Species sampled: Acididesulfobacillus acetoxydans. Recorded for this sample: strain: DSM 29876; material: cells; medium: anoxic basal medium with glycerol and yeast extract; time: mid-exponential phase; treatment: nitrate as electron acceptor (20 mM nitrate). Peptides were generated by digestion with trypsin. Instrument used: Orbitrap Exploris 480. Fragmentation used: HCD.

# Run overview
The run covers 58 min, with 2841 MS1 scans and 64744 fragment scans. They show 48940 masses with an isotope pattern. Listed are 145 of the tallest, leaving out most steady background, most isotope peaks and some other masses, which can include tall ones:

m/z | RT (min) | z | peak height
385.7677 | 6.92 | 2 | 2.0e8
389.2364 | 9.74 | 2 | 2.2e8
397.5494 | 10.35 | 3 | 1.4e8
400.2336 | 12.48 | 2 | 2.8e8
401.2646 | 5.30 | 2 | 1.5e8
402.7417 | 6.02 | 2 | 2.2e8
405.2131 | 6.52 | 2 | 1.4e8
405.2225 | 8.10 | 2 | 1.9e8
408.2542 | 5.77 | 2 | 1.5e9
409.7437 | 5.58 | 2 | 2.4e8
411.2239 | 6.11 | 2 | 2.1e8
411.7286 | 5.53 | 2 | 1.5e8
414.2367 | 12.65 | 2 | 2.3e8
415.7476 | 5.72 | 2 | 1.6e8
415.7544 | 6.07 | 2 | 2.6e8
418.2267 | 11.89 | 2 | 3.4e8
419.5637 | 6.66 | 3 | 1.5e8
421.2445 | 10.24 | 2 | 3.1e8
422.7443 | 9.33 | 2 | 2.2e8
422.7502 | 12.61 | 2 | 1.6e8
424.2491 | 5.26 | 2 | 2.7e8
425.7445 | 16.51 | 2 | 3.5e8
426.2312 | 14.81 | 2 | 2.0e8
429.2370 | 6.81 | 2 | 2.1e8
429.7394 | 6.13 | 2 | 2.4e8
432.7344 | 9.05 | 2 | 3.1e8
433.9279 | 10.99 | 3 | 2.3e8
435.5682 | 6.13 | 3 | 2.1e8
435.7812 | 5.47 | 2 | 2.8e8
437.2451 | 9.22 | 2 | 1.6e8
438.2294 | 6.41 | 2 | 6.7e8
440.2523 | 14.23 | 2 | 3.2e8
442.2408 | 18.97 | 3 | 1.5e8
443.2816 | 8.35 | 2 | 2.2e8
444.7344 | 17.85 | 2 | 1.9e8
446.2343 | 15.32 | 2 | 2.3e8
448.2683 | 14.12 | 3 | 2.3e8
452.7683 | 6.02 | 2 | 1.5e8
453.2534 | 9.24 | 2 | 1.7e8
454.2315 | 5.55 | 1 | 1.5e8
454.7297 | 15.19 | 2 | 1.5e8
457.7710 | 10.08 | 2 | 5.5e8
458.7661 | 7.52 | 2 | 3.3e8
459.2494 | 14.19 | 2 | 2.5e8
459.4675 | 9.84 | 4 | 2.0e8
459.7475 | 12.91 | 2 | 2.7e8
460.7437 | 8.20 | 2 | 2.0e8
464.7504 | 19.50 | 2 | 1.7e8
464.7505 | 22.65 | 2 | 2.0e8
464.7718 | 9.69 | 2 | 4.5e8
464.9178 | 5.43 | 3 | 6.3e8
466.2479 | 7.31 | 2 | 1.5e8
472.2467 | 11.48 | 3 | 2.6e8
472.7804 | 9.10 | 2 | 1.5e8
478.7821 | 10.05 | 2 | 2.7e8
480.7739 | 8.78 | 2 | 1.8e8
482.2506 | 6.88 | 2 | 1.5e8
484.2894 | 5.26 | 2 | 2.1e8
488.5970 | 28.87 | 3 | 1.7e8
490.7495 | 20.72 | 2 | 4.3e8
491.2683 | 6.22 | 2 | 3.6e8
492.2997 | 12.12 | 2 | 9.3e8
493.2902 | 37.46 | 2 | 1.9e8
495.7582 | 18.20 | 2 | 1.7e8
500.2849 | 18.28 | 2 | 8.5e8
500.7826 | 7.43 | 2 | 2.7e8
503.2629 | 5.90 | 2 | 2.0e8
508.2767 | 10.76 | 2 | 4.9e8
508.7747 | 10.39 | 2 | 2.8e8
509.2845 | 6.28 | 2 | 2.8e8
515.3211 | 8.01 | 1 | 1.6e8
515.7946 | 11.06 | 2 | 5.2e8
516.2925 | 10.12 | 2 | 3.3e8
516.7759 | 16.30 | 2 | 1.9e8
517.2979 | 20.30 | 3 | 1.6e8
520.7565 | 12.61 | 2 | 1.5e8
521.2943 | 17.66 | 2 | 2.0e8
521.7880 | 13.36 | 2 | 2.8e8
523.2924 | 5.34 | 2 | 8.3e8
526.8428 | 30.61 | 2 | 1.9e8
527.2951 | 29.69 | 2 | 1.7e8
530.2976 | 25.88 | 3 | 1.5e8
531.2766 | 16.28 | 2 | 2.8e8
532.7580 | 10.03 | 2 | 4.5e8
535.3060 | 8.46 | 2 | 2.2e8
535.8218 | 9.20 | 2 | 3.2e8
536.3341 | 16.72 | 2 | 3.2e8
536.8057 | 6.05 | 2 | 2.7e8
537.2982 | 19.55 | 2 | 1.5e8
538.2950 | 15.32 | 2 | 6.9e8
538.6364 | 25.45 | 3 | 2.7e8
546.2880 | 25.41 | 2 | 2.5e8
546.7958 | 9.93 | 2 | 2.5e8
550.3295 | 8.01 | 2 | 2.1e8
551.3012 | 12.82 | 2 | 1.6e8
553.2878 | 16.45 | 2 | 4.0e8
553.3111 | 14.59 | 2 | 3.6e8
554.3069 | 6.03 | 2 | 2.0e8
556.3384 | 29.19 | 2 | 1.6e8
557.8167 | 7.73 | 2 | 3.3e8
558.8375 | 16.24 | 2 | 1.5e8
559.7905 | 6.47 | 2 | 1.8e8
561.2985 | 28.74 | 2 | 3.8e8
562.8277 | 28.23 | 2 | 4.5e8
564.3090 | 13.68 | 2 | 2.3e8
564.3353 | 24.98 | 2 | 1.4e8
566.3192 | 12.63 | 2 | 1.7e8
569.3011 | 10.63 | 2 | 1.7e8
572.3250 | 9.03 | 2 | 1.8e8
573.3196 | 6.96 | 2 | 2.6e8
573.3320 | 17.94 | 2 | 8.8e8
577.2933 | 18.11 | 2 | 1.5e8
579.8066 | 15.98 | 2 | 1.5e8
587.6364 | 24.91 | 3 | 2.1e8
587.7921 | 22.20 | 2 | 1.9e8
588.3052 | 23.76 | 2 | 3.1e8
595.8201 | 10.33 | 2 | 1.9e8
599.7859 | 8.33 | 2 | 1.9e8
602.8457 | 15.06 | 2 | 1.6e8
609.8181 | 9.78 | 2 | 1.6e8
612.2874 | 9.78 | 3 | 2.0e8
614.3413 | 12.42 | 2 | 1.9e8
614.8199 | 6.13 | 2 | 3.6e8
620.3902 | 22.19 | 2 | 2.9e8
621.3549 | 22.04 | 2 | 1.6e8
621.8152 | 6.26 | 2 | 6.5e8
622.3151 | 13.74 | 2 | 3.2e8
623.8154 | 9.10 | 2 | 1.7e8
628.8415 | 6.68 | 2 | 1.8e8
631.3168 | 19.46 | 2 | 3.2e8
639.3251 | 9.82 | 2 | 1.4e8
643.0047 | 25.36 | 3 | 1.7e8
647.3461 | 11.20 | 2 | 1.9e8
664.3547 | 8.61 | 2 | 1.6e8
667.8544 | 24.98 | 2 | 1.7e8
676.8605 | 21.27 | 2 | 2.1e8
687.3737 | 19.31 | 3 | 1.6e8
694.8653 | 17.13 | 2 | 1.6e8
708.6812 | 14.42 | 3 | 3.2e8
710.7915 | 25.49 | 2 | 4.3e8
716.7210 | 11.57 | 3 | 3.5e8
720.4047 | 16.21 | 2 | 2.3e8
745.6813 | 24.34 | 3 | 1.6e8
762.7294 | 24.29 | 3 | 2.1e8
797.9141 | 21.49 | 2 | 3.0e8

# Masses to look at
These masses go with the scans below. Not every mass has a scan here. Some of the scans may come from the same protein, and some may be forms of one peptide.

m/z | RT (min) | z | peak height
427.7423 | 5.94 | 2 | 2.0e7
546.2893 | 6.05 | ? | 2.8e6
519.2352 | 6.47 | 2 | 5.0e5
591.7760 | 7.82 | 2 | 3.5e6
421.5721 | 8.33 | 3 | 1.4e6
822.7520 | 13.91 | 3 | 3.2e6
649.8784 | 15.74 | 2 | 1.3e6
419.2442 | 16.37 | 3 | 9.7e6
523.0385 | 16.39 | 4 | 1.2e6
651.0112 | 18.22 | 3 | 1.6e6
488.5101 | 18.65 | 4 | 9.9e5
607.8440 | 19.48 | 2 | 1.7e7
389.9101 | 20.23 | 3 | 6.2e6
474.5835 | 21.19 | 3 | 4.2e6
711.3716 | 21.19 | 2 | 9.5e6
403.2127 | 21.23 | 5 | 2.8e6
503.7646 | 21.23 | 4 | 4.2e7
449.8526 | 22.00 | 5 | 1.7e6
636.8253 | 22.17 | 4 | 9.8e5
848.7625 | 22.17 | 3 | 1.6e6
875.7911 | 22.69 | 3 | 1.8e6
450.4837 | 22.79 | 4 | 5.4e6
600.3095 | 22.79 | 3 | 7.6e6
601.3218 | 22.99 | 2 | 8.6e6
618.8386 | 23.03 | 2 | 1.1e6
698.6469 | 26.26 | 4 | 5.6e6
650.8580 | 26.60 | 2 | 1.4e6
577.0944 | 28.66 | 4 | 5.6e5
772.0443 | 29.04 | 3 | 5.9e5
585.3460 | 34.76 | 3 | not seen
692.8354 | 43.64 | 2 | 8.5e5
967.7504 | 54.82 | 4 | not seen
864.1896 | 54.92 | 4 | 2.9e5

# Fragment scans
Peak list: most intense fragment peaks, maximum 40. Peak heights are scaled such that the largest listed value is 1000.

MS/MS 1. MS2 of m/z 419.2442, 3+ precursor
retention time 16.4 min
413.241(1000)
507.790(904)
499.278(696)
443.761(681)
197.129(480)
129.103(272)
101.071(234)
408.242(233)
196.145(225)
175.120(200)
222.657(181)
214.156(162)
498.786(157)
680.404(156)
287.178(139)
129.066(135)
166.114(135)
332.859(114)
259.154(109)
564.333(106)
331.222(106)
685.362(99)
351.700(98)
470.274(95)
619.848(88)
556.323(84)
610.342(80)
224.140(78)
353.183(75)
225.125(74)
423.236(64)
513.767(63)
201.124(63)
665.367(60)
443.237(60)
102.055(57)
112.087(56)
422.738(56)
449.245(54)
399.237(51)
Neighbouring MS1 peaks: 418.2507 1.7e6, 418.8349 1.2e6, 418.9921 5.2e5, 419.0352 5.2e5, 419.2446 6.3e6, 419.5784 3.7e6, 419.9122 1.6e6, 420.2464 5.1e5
Putative peptide: QIQALELERR (high)
Identified fragments:
101.071	a1
102.055	immonium E
112.087	immonium R-NH3
166.114	y2 2+
175.120	y1
214.156	a2
224.140	b2-H2O
225.125	b2-NH3
287.178	y4 2+
331.222	y2
351.700	y5 2+
353.183	b3-NH3
399.237	y6-H2O 2+
408.242	y6 2+
413.241	precursor-H2O 3+
423.236	b4-H2O
443.237	y3-NH3
443.761	y7 2+
498.786	y8-H2O 2+
499.278	y8-NH3 2+
507.790	y8 2+
556.323	y4-NH3
564.333	y9 2+
665.367	b6-H2O
685.362	y5-NH3

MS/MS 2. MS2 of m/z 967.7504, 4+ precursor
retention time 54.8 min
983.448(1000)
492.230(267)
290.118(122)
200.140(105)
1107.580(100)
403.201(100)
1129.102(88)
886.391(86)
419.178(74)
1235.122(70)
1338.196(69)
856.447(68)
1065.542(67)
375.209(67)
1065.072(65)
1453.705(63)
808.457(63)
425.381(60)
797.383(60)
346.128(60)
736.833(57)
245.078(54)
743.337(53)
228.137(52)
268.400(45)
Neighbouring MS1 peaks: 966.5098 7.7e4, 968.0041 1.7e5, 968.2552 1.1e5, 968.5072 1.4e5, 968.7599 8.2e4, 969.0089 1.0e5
Putative peptide: MSALPENLLLQVAAVLHDPVTTTDELIPSGETSSYR (low)
Identified fragments:
200.140	int. NL-CO
228.137	int. NL
245.078	int. DE
290.118	b3
346.128	int. TDE
375.209	a4
403.201	b4
419.178	int. TTTD
492.230	y9 2+
743.337	b7
886.391	y8
983.448	y9
1453.705	y13

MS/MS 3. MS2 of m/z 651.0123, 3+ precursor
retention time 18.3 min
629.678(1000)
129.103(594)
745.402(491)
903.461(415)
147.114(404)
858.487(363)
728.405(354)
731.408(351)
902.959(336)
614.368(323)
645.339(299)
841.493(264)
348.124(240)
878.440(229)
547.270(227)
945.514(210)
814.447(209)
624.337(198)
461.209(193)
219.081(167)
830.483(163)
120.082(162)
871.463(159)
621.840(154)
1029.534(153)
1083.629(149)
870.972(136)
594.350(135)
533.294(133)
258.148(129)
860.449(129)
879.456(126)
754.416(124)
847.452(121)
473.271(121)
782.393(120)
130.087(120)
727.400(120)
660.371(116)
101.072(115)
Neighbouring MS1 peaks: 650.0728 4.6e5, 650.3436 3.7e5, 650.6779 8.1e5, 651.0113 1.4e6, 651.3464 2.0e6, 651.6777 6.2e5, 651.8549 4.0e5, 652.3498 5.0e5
Putative peptide: FGVRPSTISQM(+15.99)ADRLEK (fairly high)
Identified fragments:
101.072	immonium Q
120.082	immonium F
129.103	y1-H2O
130.087	y1-NH3
147.114	y1
258.148	y2-H2O
547.270	y9 2+
629.678	precursor-CH4SO 3+
645.339	precursor-NH3 3+
660.371	y5
731.408	y6
745.402	b7
814.447	y7-CH4SO
858.487	b8
878.440	y7
902.959	b16 2+
903.461	b16 2+ iso1
945.514	b9
1029.534	y9-CH4SO
Looks chimeric with: SMELLNPDVRK/2 at m/z 651.35, with b2 219.081, b3 348.124, b4 461.209, y5 614.368, y6 728.405, y7 841.493

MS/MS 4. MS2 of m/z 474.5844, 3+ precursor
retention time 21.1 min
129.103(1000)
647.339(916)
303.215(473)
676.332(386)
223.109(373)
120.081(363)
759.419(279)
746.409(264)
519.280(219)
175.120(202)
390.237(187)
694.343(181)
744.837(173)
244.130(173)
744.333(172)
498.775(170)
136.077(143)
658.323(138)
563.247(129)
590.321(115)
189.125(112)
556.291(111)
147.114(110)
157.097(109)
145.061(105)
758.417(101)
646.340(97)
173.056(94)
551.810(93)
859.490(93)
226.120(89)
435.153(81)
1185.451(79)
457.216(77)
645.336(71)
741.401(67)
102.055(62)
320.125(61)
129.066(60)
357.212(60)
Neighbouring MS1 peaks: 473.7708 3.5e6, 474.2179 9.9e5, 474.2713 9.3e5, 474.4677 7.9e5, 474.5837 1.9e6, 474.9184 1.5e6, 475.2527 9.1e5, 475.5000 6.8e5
Putative peptide: DGFDKIVGAESGVK (high)
Identified fragments:
102.055	immonium E
120.081	immonium F
129.066	int. GA
129.103	y1-H2O
145.061	a2
147.114	y1
157.097	int. VG
173.056	b2
244.130	int. DK
320.125	b3
357.212	int. DKI
390.237	y4
435.153	b4
519.280	y5
551.810	y11 2+
563.247	b5
590.321	y6
645.336	y13-NH3 2+
647.339	y7
658.323	b6-H2O
676.332	b6
746.409	y8
859.490	y9

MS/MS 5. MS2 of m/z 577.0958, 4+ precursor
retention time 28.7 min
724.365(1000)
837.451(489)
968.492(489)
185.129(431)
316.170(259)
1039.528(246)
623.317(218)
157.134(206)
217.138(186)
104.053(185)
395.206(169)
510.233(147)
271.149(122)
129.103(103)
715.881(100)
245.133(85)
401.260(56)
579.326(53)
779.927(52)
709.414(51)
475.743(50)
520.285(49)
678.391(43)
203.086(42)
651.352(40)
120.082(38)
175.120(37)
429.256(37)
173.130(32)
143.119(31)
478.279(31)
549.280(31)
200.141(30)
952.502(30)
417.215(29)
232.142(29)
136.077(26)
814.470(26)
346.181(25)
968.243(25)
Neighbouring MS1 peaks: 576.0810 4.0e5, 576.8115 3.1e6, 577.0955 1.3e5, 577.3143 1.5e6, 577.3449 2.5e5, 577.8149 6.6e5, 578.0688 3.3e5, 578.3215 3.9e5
Putative peptide: AKIPVIAVDRPAEGPIVTFVGR (fairly high)
Identified fragments:
120.082	immonium F
175.120	y1
200.141	b2
232.142	y2
478.279	y4
579.326	y5
678.391	y6
709.414	b14 2+
814.470	b16 2+
Looks chimeric with: IAMITLDYGR/2 at m/z 576.81, with b2 185.129, b3 316.170, y3 395.206, b4 429.256, y4 510.233, y5 623.317, y6 724.365, y7 837.451, y8 968.492, y9 1039.528

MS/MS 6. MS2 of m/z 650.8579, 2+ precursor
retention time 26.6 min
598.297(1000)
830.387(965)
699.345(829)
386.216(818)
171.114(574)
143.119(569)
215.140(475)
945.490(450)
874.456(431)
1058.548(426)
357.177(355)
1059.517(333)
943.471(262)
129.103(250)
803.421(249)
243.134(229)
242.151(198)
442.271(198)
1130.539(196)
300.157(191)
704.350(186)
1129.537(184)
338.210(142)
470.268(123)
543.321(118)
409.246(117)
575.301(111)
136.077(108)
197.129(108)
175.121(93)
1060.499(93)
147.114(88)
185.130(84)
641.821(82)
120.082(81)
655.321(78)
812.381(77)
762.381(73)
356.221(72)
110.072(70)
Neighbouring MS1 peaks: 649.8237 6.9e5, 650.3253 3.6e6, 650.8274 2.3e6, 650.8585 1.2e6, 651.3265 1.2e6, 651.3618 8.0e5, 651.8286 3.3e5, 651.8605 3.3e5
Putative peptide: EILAAVEEEGLK (high)
Identified fragments:
129.103	y1-H2O
147.114	y1
215.140	a2
243.134	b2
300.157	int. AVE
338.210	b3-H2O
356.221	b3
409.246	b4-H2O
575.301	y5
704.350	y6
803.421	y7
874.456	y8
945.490	y9
Looks chimeric with: GLADLMTPDGPGR/2 at m/z 650.33, with b2 171.114, y1 175.121, b3 242.151, b4 357.177, y4 386.216, y6 598.297, y7 699.345, y8 830.387, y9 943.471, y11 1129.537

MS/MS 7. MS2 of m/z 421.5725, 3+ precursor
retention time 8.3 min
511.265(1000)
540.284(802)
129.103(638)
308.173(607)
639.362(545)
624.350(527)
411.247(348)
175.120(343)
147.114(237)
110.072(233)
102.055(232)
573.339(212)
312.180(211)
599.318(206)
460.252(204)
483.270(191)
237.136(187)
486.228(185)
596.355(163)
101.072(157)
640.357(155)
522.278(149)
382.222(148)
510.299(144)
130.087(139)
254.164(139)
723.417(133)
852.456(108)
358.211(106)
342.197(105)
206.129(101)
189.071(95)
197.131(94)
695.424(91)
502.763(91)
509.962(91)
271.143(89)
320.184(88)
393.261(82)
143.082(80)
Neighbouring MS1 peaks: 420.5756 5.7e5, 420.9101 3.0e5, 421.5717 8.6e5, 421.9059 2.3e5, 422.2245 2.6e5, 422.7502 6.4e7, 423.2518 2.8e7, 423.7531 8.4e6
Putative peptide: RPQEIVEVHR (high)
Identified fragments:
101.072	immonium Q
102.055	immonium E
110.072	immonium H
175.120	y1
206.129	y3 2+
237.136	b2-NH3
254.164	b2
312.180	y2
320.184	y5 2+
382.222	b3
411.247	y3
483.270	a4
511.265	b4
522.278	y4-H2O
596.355	a5
624.350	b5
639.362	y5
695.424	a6
723.417	b6
852.456	b7

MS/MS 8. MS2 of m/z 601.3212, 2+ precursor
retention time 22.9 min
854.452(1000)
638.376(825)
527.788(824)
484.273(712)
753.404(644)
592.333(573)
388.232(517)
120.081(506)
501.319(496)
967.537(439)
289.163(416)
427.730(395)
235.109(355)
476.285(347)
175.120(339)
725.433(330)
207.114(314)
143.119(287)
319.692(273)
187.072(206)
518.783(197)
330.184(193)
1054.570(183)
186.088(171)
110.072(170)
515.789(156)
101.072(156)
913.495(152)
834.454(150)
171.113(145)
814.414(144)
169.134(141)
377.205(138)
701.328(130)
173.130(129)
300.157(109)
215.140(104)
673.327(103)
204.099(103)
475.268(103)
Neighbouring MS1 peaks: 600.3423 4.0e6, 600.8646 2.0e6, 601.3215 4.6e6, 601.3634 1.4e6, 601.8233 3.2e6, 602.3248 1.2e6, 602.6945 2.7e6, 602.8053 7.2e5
Putative peptide: FSLTDHLVGGR (high)
Identified fragments:
110.072	immonium H
120.081	immonium F
175.120	y1
207.114	a2
215.140	int. LT
235.109	b2
289.163	y3
319.692	y6 2+
330.184	b3-H2O
377.205	y7 2+
388.232	y4
427.730	y8 2+
475.268	y9-H2O 2+
484.273	y9 2+
501.319	y5
518.783	y10-H2O 2+
527.788	y10 2+
638.376	y6
701.328	b6
753.404	y7
814.414	b7
854.452	y8
967.537	y9
1054.570	y10

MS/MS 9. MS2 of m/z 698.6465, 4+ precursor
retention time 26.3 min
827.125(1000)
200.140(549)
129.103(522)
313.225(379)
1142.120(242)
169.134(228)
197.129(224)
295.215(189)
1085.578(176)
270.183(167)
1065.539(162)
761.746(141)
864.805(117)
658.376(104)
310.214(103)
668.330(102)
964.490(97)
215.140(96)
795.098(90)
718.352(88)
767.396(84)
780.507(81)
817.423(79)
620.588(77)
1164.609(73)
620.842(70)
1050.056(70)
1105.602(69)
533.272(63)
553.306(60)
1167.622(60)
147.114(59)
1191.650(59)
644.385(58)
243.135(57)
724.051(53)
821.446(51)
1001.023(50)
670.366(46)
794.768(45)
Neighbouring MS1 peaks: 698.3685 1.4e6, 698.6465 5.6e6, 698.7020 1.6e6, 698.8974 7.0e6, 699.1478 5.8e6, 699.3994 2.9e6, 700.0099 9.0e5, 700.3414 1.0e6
Against scan 5, this peptide measures about 486.20 Da heavier. Recurring here: scan 5's b2. Shifted by that mass: scan 5's y2 to 718.352 (y6 here), y4 to 964.490 (y8 here), y5 to 1065.539 (y9 here), y6 to 1164.609 (y10 here).
Putative peptide: AKIPVIAVDRPAEGPIVTFVGRDNEK (fairly high)
Identified fragments:
129.103	y1-H2O
147.114	y1
197.129	b4-NH3 2+
200.140	b2
295.215	b3-H2O
310.214	int. IPV
313.225	b3
533.272	y9 2+
620.588	y23 4+
620.842	y23 4+ iso1
718.352	y6
724.051	y20 3+
761.746	y21 3+
794.768	y22 3+
795.098	y22 3+ iso1
817.423	y7
827.125	y23 3+
964.490	y8
1050.056	y19 2+
1065.539	y9
1085.578	y20 2+
1142.120	y21 2+
1164.609	y10
1191.650	y22 2+

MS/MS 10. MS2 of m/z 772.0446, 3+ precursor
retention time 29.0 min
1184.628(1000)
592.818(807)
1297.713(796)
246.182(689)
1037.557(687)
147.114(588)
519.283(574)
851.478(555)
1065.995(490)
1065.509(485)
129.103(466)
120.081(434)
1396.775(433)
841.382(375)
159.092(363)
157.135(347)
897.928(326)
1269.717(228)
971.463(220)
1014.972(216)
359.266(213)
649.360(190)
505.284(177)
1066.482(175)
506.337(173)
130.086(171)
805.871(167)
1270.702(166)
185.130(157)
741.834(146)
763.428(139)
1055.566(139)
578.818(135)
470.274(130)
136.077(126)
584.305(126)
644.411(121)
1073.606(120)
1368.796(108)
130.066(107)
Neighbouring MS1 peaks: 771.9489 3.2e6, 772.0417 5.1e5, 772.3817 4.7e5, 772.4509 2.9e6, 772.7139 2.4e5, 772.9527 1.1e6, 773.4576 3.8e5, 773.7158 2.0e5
Putative peptide: AITSFIAQGEGDRAQNWMYR (fairly high)
Identified fragments:
120.081	immonium F
136.077	immonium Y
157.135	a2
159.092	immonium W
185.130	b2
741.834	y12 2+
805.871	y13 2+
841.382	y14 2+
897.928	y15 2+
971.463	y16 2+
1014.972	y17 2+
1065.509	y18 2+
Looks chimeric with: LAERPANVWFIVK/2 at m/z 771.95, with y1 147.114, y2 246.182, y3 359.266, b4 470.274, y4 506.337, b8 851.478, b9 1037.557, b10 1184.628, b11 1297.713, b12 1396.775

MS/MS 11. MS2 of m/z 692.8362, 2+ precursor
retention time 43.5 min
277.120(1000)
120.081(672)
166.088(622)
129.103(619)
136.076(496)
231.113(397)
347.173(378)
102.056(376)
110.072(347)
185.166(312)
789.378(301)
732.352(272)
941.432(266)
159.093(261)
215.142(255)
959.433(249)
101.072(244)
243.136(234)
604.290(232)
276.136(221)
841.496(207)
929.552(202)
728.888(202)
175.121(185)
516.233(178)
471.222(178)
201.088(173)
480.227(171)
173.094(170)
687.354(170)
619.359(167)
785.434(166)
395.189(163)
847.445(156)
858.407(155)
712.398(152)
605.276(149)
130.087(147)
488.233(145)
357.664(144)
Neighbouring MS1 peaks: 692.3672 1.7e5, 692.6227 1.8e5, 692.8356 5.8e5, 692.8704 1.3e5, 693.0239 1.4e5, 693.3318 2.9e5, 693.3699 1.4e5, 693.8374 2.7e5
Putative peptide: QFAWAGAGSTLEF (high)
Identified fragments:
101.072	a1
102.056	immonium E
120.081	immonium F
159.093	immonium W
166.088	y1
215.142	int. TL
243.136	int. LE
276.136	b2
277.120	y2-H2O
347.173	b3
516.233	b4-NH3
604.290	b5
732.352	b7
789.378	b8

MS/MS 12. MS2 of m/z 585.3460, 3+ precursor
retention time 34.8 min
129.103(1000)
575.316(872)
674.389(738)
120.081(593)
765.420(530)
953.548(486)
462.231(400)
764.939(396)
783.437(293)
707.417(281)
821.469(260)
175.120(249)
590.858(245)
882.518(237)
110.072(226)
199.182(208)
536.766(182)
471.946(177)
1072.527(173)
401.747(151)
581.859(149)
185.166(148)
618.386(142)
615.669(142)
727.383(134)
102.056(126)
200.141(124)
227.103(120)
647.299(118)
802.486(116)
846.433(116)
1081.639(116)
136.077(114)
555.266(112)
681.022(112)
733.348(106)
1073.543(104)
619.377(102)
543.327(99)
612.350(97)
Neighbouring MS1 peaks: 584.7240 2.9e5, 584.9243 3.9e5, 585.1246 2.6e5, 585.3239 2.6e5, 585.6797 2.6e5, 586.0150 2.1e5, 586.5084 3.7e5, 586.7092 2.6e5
Putative peptide: unknown

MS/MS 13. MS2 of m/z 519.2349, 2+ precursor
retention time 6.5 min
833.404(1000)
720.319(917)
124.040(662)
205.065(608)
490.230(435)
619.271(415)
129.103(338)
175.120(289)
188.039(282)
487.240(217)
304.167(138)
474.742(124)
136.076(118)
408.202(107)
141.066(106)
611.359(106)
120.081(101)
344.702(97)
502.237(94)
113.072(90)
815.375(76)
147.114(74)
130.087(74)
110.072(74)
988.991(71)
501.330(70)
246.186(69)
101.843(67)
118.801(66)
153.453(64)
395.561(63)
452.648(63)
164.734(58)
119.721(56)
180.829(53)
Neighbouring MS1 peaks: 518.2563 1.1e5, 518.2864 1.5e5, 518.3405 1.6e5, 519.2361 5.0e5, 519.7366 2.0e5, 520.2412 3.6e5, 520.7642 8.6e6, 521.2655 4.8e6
Putative peptide: GM(+15.99)LTEGEER (high)
Identified fragments:
141.066	b2-CH4SO
175.120	y1
205.065	b2
408.202	y7-H2O 2+
490.230	y4
619.271	y5
720.319	y6
833.404	y7

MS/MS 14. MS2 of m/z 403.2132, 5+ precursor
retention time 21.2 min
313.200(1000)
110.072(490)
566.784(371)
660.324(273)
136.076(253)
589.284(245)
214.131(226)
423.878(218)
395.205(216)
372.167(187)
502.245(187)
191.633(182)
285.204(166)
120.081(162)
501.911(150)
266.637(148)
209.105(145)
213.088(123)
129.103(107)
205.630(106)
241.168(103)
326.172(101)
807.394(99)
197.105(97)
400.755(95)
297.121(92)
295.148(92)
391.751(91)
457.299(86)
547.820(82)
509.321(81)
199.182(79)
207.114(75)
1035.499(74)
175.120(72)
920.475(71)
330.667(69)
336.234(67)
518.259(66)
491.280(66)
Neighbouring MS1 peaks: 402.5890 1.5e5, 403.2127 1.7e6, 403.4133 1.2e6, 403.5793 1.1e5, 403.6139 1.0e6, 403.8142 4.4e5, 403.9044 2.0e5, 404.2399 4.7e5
Putative peptide: GRVPVYAHPDLFAGHYGR (high)
Identified fragments:
110.072	immonium H
120.081	immonium F
136.076	immonium Y
175.120	y1
197.105	b2-NH3
205.630	b4 2+
209.105	int. AH
213.088	int. PD
214.131	b2
266.637	y4 2+
285.204	a3
295.148	y5 2+
313.200	b3
326.172	int. PDL
330.667	y6 2+
372.167	int. YAH
395.205	y3
423.878	y11 3+
501.911	y13 3+
502.245	y13 3+ iso1
509.321	b5
518.259	y9 2+
566.784	y10 2+
589.284	y5
660.324	y6
807.394	y7
920.475	y8
1035.499	y9

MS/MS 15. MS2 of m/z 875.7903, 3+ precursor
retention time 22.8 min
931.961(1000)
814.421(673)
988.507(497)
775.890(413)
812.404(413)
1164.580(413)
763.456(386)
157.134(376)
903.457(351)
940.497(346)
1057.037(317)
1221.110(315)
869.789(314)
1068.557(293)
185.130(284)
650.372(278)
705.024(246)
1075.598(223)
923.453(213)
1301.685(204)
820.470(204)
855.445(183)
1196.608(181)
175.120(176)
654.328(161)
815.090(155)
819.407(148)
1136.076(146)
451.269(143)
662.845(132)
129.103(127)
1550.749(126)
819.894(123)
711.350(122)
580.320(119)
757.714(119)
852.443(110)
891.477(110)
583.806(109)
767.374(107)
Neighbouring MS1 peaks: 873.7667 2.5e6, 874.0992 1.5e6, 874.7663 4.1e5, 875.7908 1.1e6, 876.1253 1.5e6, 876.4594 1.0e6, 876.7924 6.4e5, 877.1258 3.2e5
Putative peptide: AIIGGTHLGPASPEQQQKTMEYLR (high)
Identified fragments:
157.134	a2
175.120	y1
185.130	b2
451.269	y3
580.320	y4
650.372	b7
654.328	y10-NH3 2+
662.845	y10 2+
711.350	y5
763.456	b8
767.374	y12-NH3 2+
775.890	y12 2+
812.404	y6
814.421	y22 3+
819.407	y13 2+
820.470	b9
869.789	precursor-H2O 3+
903.457	y15 2+
923.453	y16-NH3 2+
931.961	y16 2+
940.497	y7
988.507	y17 2+
1057.037	y18 2+
1068.557	y8
1075.598	b12
1136.076	y20 2+
1164.580	y21 2+
1196.608	y9
1221.110	y22 2+
1301.685	b14
1550.749	y12

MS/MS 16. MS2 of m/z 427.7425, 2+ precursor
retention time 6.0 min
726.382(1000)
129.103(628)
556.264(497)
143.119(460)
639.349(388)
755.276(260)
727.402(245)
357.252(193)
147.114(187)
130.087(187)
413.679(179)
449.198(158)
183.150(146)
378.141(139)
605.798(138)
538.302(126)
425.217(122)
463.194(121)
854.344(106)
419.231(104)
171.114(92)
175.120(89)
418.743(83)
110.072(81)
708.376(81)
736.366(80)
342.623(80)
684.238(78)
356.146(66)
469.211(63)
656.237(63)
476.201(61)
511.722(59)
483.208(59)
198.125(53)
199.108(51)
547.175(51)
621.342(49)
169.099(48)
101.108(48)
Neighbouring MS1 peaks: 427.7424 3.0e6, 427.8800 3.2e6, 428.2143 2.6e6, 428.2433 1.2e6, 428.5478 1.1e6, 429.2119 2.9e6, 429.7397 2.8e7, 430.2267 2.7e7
Putative peptide: KSTISYR (high)
Identified fragments:
101.108	a1
175.120	y1
198.125	b2-H2O
199.108	b2-NH3
419.231	precursor-NH3 2+
425.217	y3
538.302	y4
621.342	y5-H2O
639.349	y5
708.376	y6-H2O
726.382	y6

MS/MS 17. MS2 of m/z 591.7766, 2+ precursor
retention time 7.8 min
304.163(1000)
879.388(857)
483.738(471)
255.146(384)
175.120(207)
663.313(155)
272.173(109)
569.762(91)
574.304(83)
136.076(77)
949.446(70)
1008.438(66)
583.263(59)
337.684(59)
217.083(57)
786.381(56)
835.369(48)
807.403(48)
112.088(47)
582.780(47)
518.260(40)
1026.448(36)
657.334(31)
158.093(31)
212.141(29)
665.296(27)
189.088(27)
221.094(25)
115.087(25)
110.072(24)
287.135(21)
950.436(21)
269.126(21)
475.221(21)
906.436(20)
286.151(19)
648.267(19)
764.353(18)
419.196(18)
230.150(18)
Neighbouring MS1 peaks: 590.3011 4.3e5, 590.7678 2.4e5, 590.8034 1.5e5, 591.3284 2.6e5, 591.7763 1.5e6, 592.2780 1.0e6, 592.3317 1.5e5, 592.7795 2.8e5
Putative peptide: TDYERVDER (high)
Identified fragments:
112.088	immonium R-NH3
136.076	immonium Y
158.093	y1-NH3
175.120	y1
189.088	a2
217.083	b2
286.151	y2-H2O
287.135	y2-NH3
304.163	y2
337.684	y5 2+
475.221	y7-NH3 2+
483.738	y7 2+
518.260	y4
583.263	precursor-NH3 2+
648.267	b5-NH3
657.334	y5-NH3
665.296	b5
786.381	y6-NH3
879.388	b7
949.446	y7-NH3
1008.438	b8

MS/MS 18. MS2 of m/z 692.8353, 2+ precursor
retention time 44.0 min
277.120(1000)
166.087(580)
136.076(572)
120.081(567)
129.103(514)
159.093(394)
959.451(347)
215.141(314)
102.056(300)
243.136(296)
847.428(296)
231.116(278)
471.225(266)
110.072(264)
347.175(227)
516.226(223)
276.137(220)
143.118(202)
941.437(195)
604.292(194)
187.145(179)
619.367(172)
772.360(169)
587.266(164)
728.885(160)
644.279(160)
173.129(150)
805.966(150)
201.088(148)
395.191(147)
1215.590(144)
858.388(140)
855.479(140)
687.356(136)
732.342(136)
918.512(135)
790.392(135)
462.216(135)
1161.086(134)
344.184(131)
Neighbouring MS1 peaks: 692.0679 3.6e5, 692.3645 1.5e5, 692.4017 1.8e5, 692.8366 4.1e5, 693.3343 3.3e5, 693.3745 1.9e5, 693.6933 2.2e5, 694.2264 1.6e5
The same precursor as scan 11. Recurring here: that scan's b2, b3, b5, b7 and y1.
Putative peptide: QFAWAGAGSTLEF (fairly high)
Identified fragments:
102.056	immonium E
120.081	immonium F
159.093	immonium W
166.087	y1
187.145	int. TL-CO
215.141	int. TL
243.136	int. LE
276.137	b2
277.120	y2-H2O
344.184	int. TLE
347.175	b3
516.226	b4-NH3
587.266	b5-NH3
604.292	b5
644.279	b6-NH3
732.342	b7
772.360	b8-NH3
858.388	b9-H2O
959.451	b10-H2O

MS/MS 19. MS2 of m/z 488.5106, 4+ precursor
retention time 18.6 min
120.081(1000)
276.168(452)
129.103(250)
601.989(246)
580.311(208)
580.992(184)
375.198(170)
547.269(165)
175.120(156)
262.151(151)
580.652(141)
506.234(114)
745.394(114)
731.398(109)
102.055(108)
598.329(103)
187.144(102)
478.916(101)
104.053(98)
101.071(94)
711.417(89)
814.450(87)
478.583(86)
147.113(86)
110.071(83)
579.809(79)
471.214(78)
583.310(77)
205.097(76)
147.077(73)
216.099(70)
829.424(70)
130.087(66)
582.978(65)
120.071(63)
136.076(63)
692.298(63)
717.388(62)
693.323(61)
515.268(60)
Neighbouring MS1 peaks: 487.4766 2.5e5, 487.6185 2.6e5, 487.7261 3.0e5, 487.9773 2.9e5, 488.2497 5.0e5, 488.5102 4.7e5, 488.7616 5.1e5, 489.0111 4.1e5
The same neutral mass as scan 3, in a different charge state and at about the same time. Shared peaks include that scan's b7, y1, y6 and y9 2+.
Putative peptide: FGVRPSTISQM(+15.99)ADRLEK (fairly high)
Identified fragments:
101.071	immonium Q
102.055	immonium E
104.053	immonium M
120.081	immonium F
129.103	y1-H2O
130.087	y1-NH3
147.113	y1
205.097	b2
216.099	int. SQ
276.168	a3
515.268	y9-CH4SO 2+
547.269	y9 2+
582.978	y15 3+
583.310	y15 3+ iso1
601.989	y16 3+
731.398	y6
745.394	b7
829.424	b15-H2O 2+

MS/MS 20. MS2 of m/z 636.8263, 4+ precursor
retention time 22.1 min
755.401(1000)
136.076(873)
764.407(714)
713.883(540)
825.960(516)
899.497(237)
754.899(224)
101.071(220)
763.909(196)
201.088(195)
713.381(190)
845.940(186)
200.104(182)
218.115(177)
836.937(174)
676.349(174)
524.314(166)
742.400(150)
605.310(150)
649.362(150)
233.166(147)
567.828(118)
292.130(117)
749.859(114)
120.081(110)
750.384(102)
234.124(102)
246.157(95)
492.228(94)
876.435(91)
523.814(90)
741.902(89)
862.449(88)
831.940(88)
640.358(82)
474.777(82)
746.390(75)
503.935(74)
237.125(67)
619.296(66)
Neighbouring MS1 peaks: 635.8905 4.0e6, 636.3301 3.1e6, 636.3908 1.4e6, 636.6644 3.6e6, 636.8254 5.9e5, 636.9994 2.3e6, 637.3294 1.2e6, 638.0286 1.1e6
Putative peptide: NFPNREGSKPGEGQIASVALMDAR (fairly high)
Identified fragments:
101.071	immonium Q
120.081	immonium F
234.124	a2
246.157	y2
492.228	y4
605.310	y5
676.349	y6
749.859	b14 2+
862.449	y8
876.435	b17-H2O 2+

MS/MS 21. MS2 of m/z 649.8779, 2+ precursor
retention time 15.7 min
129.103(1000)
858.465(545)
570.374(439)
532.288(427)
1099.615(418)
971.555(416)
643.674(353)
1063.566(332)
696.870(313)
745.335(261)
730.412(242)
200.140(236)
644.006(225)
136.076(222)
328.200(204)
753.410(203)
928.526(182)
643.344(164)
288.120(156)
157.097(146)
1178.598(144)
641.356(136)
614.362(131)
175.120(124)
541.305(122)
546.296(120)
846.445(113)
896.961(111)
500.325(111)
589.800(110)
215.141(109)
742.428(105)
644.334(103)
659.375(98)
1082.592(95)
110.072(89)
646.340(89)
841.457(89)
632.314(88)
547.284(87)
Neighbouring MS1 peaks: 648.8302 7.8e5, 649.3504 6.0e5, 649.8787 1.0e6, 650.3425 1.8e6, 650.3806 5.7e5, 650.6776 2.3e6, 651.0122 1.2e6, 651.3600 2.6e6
Putative peptide: AKQIQALELER (high)
Identified fragments:
175.120	y1
200.140	b2
328.200	b3
541.305	y9-H2O 2+
546.296	y4
614.362	y10 2+
659.375	y5
730.412	y6
858.465	y7
971.555	y8
1082.592	y9-NH3
1099.615	y9

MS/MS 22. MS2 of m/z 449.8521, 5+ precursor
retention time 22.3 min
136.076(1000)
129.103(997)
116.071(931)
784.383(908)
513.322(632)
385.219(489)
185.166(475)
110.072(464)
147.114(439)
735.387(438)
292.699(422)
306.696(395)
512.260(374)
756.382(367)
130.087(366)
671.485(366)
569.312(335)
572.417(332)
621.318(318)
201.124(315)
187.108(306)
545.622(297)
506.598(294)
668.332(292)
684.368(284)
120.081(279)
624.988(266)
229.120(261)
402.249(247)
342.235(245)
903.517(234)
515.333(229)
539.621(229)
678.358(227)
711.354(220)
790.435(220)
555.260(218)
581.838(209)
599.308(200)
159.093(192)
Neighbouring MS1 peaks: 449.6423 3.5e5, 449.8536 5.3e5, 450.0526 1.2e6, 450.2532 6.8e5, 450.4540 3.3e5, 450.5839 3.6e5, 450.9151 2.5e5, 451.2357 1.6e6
Putative peptide: RIDKVVLSHGHYDHTGGLLK (fairly high)
Identified fragments:
110.072	immonium H
129.103	y1-H2O
130.087	y1-NH3
136.076	immonium Y
147.114	y1
306.696	b5 2+
385.219	b3
512.260	y14 3+
513.322	b4
599.308	y11 2+
624.988	b17 3+
711.354	y13 2+

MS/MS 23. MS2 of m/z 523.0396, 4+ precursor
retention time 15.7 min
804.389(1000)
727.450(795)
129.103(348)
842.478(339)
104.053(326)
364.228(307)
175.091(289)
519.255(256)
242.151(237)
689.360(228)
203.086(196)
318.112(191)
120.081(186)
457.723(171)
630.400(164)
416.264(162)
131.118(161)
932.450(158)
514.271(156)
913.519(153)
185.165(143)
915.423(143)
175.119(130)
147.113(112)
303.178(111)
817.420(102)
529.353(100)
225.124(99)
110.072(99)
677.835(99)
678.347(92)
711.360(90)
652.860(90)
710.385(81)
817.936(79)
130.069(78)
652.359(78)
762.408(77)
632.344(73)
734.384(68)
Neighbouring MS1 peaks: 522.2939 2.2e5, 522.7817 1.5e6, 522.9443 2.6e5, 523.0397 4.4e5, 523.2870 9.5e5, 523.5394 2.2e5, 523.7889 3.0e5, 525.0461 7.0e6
Putative peptide: IDKVVLSHGHYDHTGGLLK (low)
Identified fragments:
110.072	immonium H
129.103	y1-H2O
147.113	y1
711.360	y13 2+
817.420	y15 2+
Looks chimeric with: MADPTIIQR/2 at m/z 522.78, with y1 175.119, b2 203.086, y2 303.178, b3 318.112, y3 416.264, y6 727.450, y7 842.478

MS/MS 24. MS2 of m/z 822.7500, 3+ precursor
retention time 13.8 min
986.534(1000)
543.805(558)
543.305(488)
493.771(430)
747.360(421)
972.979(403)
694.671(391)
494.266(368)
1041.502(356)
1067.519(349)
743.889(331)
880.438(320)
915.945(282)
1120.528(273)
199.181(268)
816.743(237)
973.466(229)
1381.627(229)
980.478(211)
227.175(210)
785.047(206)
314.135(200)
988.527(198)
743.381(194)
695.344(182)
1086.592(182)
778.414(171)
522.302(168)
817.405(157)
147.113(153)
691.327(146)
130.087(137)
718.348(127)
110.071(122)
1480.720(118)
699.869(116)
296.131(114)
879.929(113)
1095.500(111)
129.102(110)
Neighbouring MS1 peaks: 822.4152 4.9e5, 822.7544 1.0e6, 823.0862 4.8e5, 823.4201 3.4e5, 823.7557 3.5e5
Putative peptide: not identified

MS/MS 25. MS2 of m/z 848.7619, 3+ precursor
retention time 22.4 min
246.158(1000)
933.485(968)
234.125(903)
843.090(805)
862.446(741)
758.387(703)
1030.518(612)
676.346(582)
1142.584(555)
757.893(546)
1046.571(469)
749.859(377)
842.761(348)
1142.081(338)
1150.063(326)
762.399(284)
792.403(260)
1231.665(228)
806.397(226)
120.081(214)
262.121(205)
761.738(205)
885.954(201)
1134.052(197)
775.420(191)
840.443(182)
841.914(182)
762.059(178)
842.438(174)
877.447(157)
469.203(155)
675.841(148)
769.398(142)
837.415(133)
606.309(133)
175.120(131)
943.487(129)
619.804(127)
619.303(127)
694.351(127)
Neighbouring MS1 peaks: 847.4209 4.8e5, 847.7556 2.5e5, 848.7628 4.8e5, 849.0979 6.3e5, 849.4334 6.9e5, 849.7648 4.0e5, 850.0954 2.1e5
The same neutral mass as scan 20, in a different charge state and at about the same time. Shared peaks include scan 20's b14 2+, y2, y6 and y8.
Putative peptide: NFPNREGSKPGEGQIASVALMDAR (fairly high)
Identified fragments:
120.081	immonium F
175.120	y1
234.125	a2
246.158	y2
262.121	b2
469.203	int. PGEGQ
676.346	y6
749.859	b14 2+
757.893	y15 2+
758.387	y7-NH3
775.420	y7
806.397	b15 2+
841.914	b16 2+
842.761	precursor-H2O 3+
843.090	precursor-NH3 3+
862.446	y8
933.485	y9
1030.518	b9
1046.571	y10
1142.081	y22 2+
1142.584	y22 2+ iso1
1150.063	b22 2+
1231.665	y12

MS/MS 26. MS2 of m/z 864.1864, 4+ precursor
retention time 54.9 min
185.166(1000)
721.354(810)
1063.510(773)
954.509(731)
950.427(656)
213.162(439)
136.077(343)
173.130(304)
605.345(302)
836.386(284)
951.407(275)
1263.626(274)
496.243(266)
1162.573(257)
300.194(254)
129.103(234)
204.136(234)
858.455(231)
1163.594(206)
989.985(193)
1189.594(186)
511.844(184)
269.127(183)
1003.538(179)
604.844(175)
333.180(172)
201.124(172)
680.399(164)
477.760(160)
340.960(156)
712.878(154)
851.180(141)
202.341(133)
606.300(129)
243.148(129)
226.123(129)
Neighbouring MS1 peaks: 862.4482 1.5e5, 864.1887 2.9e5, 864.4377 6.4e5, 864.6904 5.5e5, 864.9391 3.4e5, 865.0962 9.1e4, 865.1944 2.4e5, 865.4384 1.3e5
Putative peptide: IVSIDGLTEDIKAIMDGYANATVLNDPQYEGK (fairly high)
Identified fragments:
129.103	y1-H2O
136.077	immonium Y
173.130	int. SI-CO
185.166	a2
201.124	int. SI
204.136	y2
213.162	b2
300.194	b3
333.180	y3
496.243	y4
606.300	y5-H2O
680.399	b7-H2O
721.354	y6
836.386	y7
950.427	y8
1063.510	y9
1162.573	y10
1263.626	y11

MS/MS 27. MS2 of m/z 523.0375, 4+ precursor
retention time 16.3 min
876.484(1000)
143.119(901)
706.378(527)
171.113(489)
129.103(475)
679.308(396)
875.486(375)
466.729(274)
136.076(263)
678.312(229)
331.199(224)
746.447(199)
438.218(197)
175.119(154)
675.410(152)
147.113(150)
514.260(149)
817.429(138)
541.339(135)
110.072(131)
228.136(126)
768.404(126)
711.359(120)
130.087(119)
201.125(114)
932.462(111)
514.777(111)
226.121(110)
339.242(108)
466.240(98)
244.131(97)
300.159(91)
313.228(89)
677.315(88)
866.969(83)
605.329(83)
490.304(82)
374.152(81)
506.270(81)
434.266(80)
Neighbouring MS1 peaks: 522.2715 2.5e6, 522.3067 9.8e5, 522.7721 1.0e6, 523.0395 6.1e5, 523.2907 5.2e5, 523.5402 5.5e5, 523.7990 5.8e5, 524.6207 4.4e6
Putative peptide: IDKVVLSHGHYDHTGGLLK (low)
Identified fragments:
110.072	immonium H
129.103	y1-H2O
130.087	y1-NH3
136.076	immonium Y
147.113	y1
201.125	a2
711.359	y13 2+
817.429	y15 2+
866.969	y16 2+
875.486	b8-NH3

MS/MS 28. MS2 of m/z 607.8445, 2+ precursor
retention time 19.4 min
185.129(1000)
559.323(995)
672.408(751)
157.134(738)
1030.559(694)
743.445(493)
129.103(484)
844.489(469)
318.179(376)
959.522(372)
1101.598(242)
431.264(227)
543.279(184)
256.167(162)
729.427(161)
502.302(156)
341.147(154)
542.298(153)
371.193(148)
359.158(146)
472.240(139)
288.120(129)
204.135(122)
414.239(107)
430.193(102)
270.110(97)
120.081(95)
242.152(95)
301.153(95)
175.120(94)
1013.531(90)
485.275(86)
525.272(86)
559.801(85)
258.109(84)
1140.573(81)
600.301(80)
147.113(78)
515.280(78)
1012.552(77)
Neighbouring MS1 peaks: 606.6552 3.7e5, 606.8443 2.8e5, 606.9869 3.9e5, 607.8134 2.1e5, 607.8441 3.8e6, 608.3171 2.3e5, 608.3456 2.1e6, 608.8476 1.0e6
Putative peptide: LAADTAIGAINGK (high)
Identified fragments:
129.103	y1-H2O
147.113	y1
157.134	a2
185.129	b2
204.135	y2
242.152	int. AIG
256.167	b3
258.109	int. AAD
270.110	int. ADT-H2O
288.120	int. ADT
301.153	y3-NH3
318.179	y3
359.158	int. AADT
371.193	b4
414.239	y4-NH3
431.264	y4
472.240	b5
485.275	y5-NH3
502.302	y5
525.272	b6-H2O
542.298	y6-NH3
543.279	b6
559.323	y6
672.408	y7
743.445	y8
844.489	y9
959.522	y10
1012.552	y11-H2O
1013.531	y11-NH3
1030.559	y11
1101.598	y12

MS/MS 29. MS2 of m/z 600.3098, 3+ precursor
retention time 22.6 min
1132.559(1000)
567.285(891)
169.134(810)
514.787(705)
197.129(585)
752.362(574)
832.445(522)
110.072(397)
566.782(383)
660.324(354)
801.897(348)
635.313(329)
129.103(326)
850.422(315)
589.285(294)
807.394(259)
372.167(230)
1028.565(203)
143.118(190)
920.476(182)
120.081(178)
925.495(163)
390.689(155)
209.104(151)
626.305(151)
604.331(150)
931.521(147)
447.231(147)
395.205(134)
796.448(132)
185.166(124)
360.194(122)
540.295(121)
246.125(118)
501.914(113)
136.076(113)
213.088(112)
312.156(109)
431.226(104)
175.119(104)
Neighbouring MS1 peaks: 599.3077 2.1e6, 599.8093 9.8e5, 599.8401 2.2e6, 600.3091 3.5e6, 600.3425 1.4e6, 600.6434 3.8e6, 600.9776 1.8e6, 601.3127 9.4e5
Against scan 14, the neutral mass is about 213.12 Da lighter. Shared peaks include that scan's y1, y3, y5, y6, y7, y8, y10 2+ and y13 3+.
Putative peptide: VPVYAHPDLFAGHYGR (high)
Identified fragments:
110.072	immonium H
120.081	immonium F
136.076	immonium Y
169.134	a2
175.119	y1
197.129	b2
209.104	int. AH
213.088	int. PD
360.194	int. PVY
372.167	int. YAH
395.205	y3
501.914	y13 3+
566.782	y10 2+
567.285	y15 3+
589.285	y5
626.305	y11-H2O 2+
635.313	y11 2+
660.324	y6
752.362	y13 2+
801.897	y14 2+
807.394	y7
850.422	y15 2+
920.476	y8
1132.559	y10

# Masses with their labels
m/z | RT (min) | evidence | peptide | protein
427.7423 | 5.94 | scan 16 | KSTISYR | 3-isopropylmalate dehydratase (A0A8S0XX40)
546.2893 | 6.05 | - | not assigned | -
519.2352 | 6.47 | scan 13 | GM(+15.99)LTEGEER | Helix_turn_helix multiple antibiotic resistance protein (A0A8S0VVY5)
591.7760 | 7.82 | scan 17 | TDYERVDER | Metallo-beta-lactamase super protein (A0A8S0WLJ8)
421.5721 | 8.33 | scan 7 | RPQEIVEVHR | mqnA
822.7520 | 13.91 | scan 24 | not assigned | -
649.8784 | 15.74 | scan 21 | AKQIQALELER | 3-isopropylmalate dehydratase (A0A8S0XX40)
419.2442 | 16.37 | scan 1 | QIQALELERR | 3-isopropylmalate dehydratase (A0A8S0XX40)
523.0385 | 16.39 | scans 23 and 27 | IDKVVLSHGHYDHTGGLLK (uncertain) | Metallo-beta-lactamase super protein (A0A8S0WLJ8), if the peptide is right
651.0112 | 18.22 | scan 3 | FGVRPSTISQM(+15.99)ADRLEK | Helix_turn_helix multiple antibiotic resistance protein (A0A8S0VVY5)
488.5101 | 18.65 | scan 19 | FGVRPSTISQM(+15.99)ADRLEK | Helix_turn_helix multiple antibiotic resistance protein (A0A8S0VVY5)
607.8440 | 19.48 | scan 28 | LAADTAIGAINGK | D-ribose-binding protein (A0A8S0W7J6)
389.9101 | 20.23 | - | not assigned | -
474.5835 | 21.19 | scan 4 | DGFDKIVGAESGVK | D-ribose-binding protein (A0A8S0W7J6)
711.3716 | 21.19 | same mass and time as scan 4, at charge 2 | DGFDKIVGAESGVK | D-ribose-binding protein (A0A8S0W7J6)
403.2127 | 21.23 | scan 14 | GRVPVYAHPDLFAGHYGR | Metallo-beta-lactamase super protein (A0A8S0WLJ8)
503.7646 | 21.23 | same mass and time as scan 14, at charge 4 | GRVPVYAHPDLFAGHYGR | Metallo-beta-lactamase super protein (A0A8S0WLJ8)
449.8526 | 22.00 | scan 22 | RIDKVVLSHGHYDHTGGLLK | Metallo-beta-lactamase super protein (A0A8S0WLJ8)
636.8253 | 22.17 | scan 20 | NFPNREGSKPGEGQIASVALMDAR | 3-isopropylmalate dehydratase (A0A8S0XX40)
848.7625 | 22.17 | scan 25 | NFPNREGSKPGEGQIASVALMDAR | 3-isopropylmalate dehydratase (A0A8S0XX40)
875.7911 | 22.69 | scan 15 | AIIGGTHLGPASPEQQQKTMEYLR | Metallo-beta-lactamase super protein (A0A8S0WLJ8)
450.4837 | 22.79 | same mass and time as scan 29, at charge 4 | VPVYAHPDLFAGHYGR | Metallo-beta-lactamase super protein (A0A8S0WLJ8)
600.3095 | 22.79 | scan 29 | VPVYAHPDLFAGHYGR | Metallo-beta-lactamase super protein (A0A8S0WLJ8)
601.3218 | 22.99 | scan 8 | FSLTDHLVGGR | 3-isopropylmalate dehydratase (A0A8S0XX40)
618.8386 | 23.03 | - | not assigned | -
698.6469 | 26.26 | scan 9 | AKIPVIAVDRPAEGPIVTFVGRDNEK | D-ribose-binding protein (A0A8S0W7J6)
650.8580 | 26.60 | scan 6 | EILAAVEEEGLK | 3-isopropylmalate dehydratase (A0A8S0XX40)
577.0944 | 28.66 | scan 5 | AKIPVIAVDRPAEGPIVTFVGR | D-ribose-binding protein (A0A8S0W7J6)
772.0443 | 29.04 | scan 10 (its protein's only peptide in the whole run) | AITSFIAQGEGDRAQNWMYR | GntR bacterial regulatory protein HTH signature (A0A8S0WFE2) (rests on one peptide)
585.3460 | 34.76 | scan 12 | not assigned | -
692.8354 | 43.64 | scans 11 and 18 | QFAWAGAGSTLEF | Metallo-beta-lactamase super protein (A0A8S0WLJ8)
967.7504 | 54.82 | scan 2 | MSALPENLLLQVAAVLHDPVTTTDELIPSGETSSYR (uncertain) | 3-isopropylmalate dehydratase (A0A8S0XX40), if the peptide is right
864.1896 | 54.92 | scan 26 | IVSIDGLTEDIKAIMDGYANATVLNDPQYEGK | D-ribose-binding protein (A0A8S0W7J6)

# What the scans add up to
- Scans 1, 6, 8, 16, 20, 21 and 25: 6 peptides of 3-isopropylmalate dehydratase (DEACI_0558, A0A8S0XX40). These scans cover residues 62-68, 356-367, 376-386, 481-504 and 626-637 of its 910 residues. Scan 2 may belong here too.
- Scans 3, 13 and 19: 2 peptides of Helix_turn_helix multiple antibiotic resistance protein (DEACI_0875, A0A8S0VVY5). These scans cover residues 24-32 and 59-75 of its 142 residues.
- Scans 4, 5, 9, 26 and 28: 5 peptides of D-ribose-binding protein (DEACI_0955, A0A8S0W7J6). These scans cover residues 127-152, 192-205 and 262-306 of its 342 residues.
- Scans 11, 14, 15, 17, 18, 22 and 29: 6 peptides of Metallo-beta-lactamase super protein (DEACI_0683, A0A8S0WLJ8). These scans cover residues 59-78, 84-101, 150-158, 215-238 and 266-278 of its 278 residues. Scans 23 and 27 may belong here too.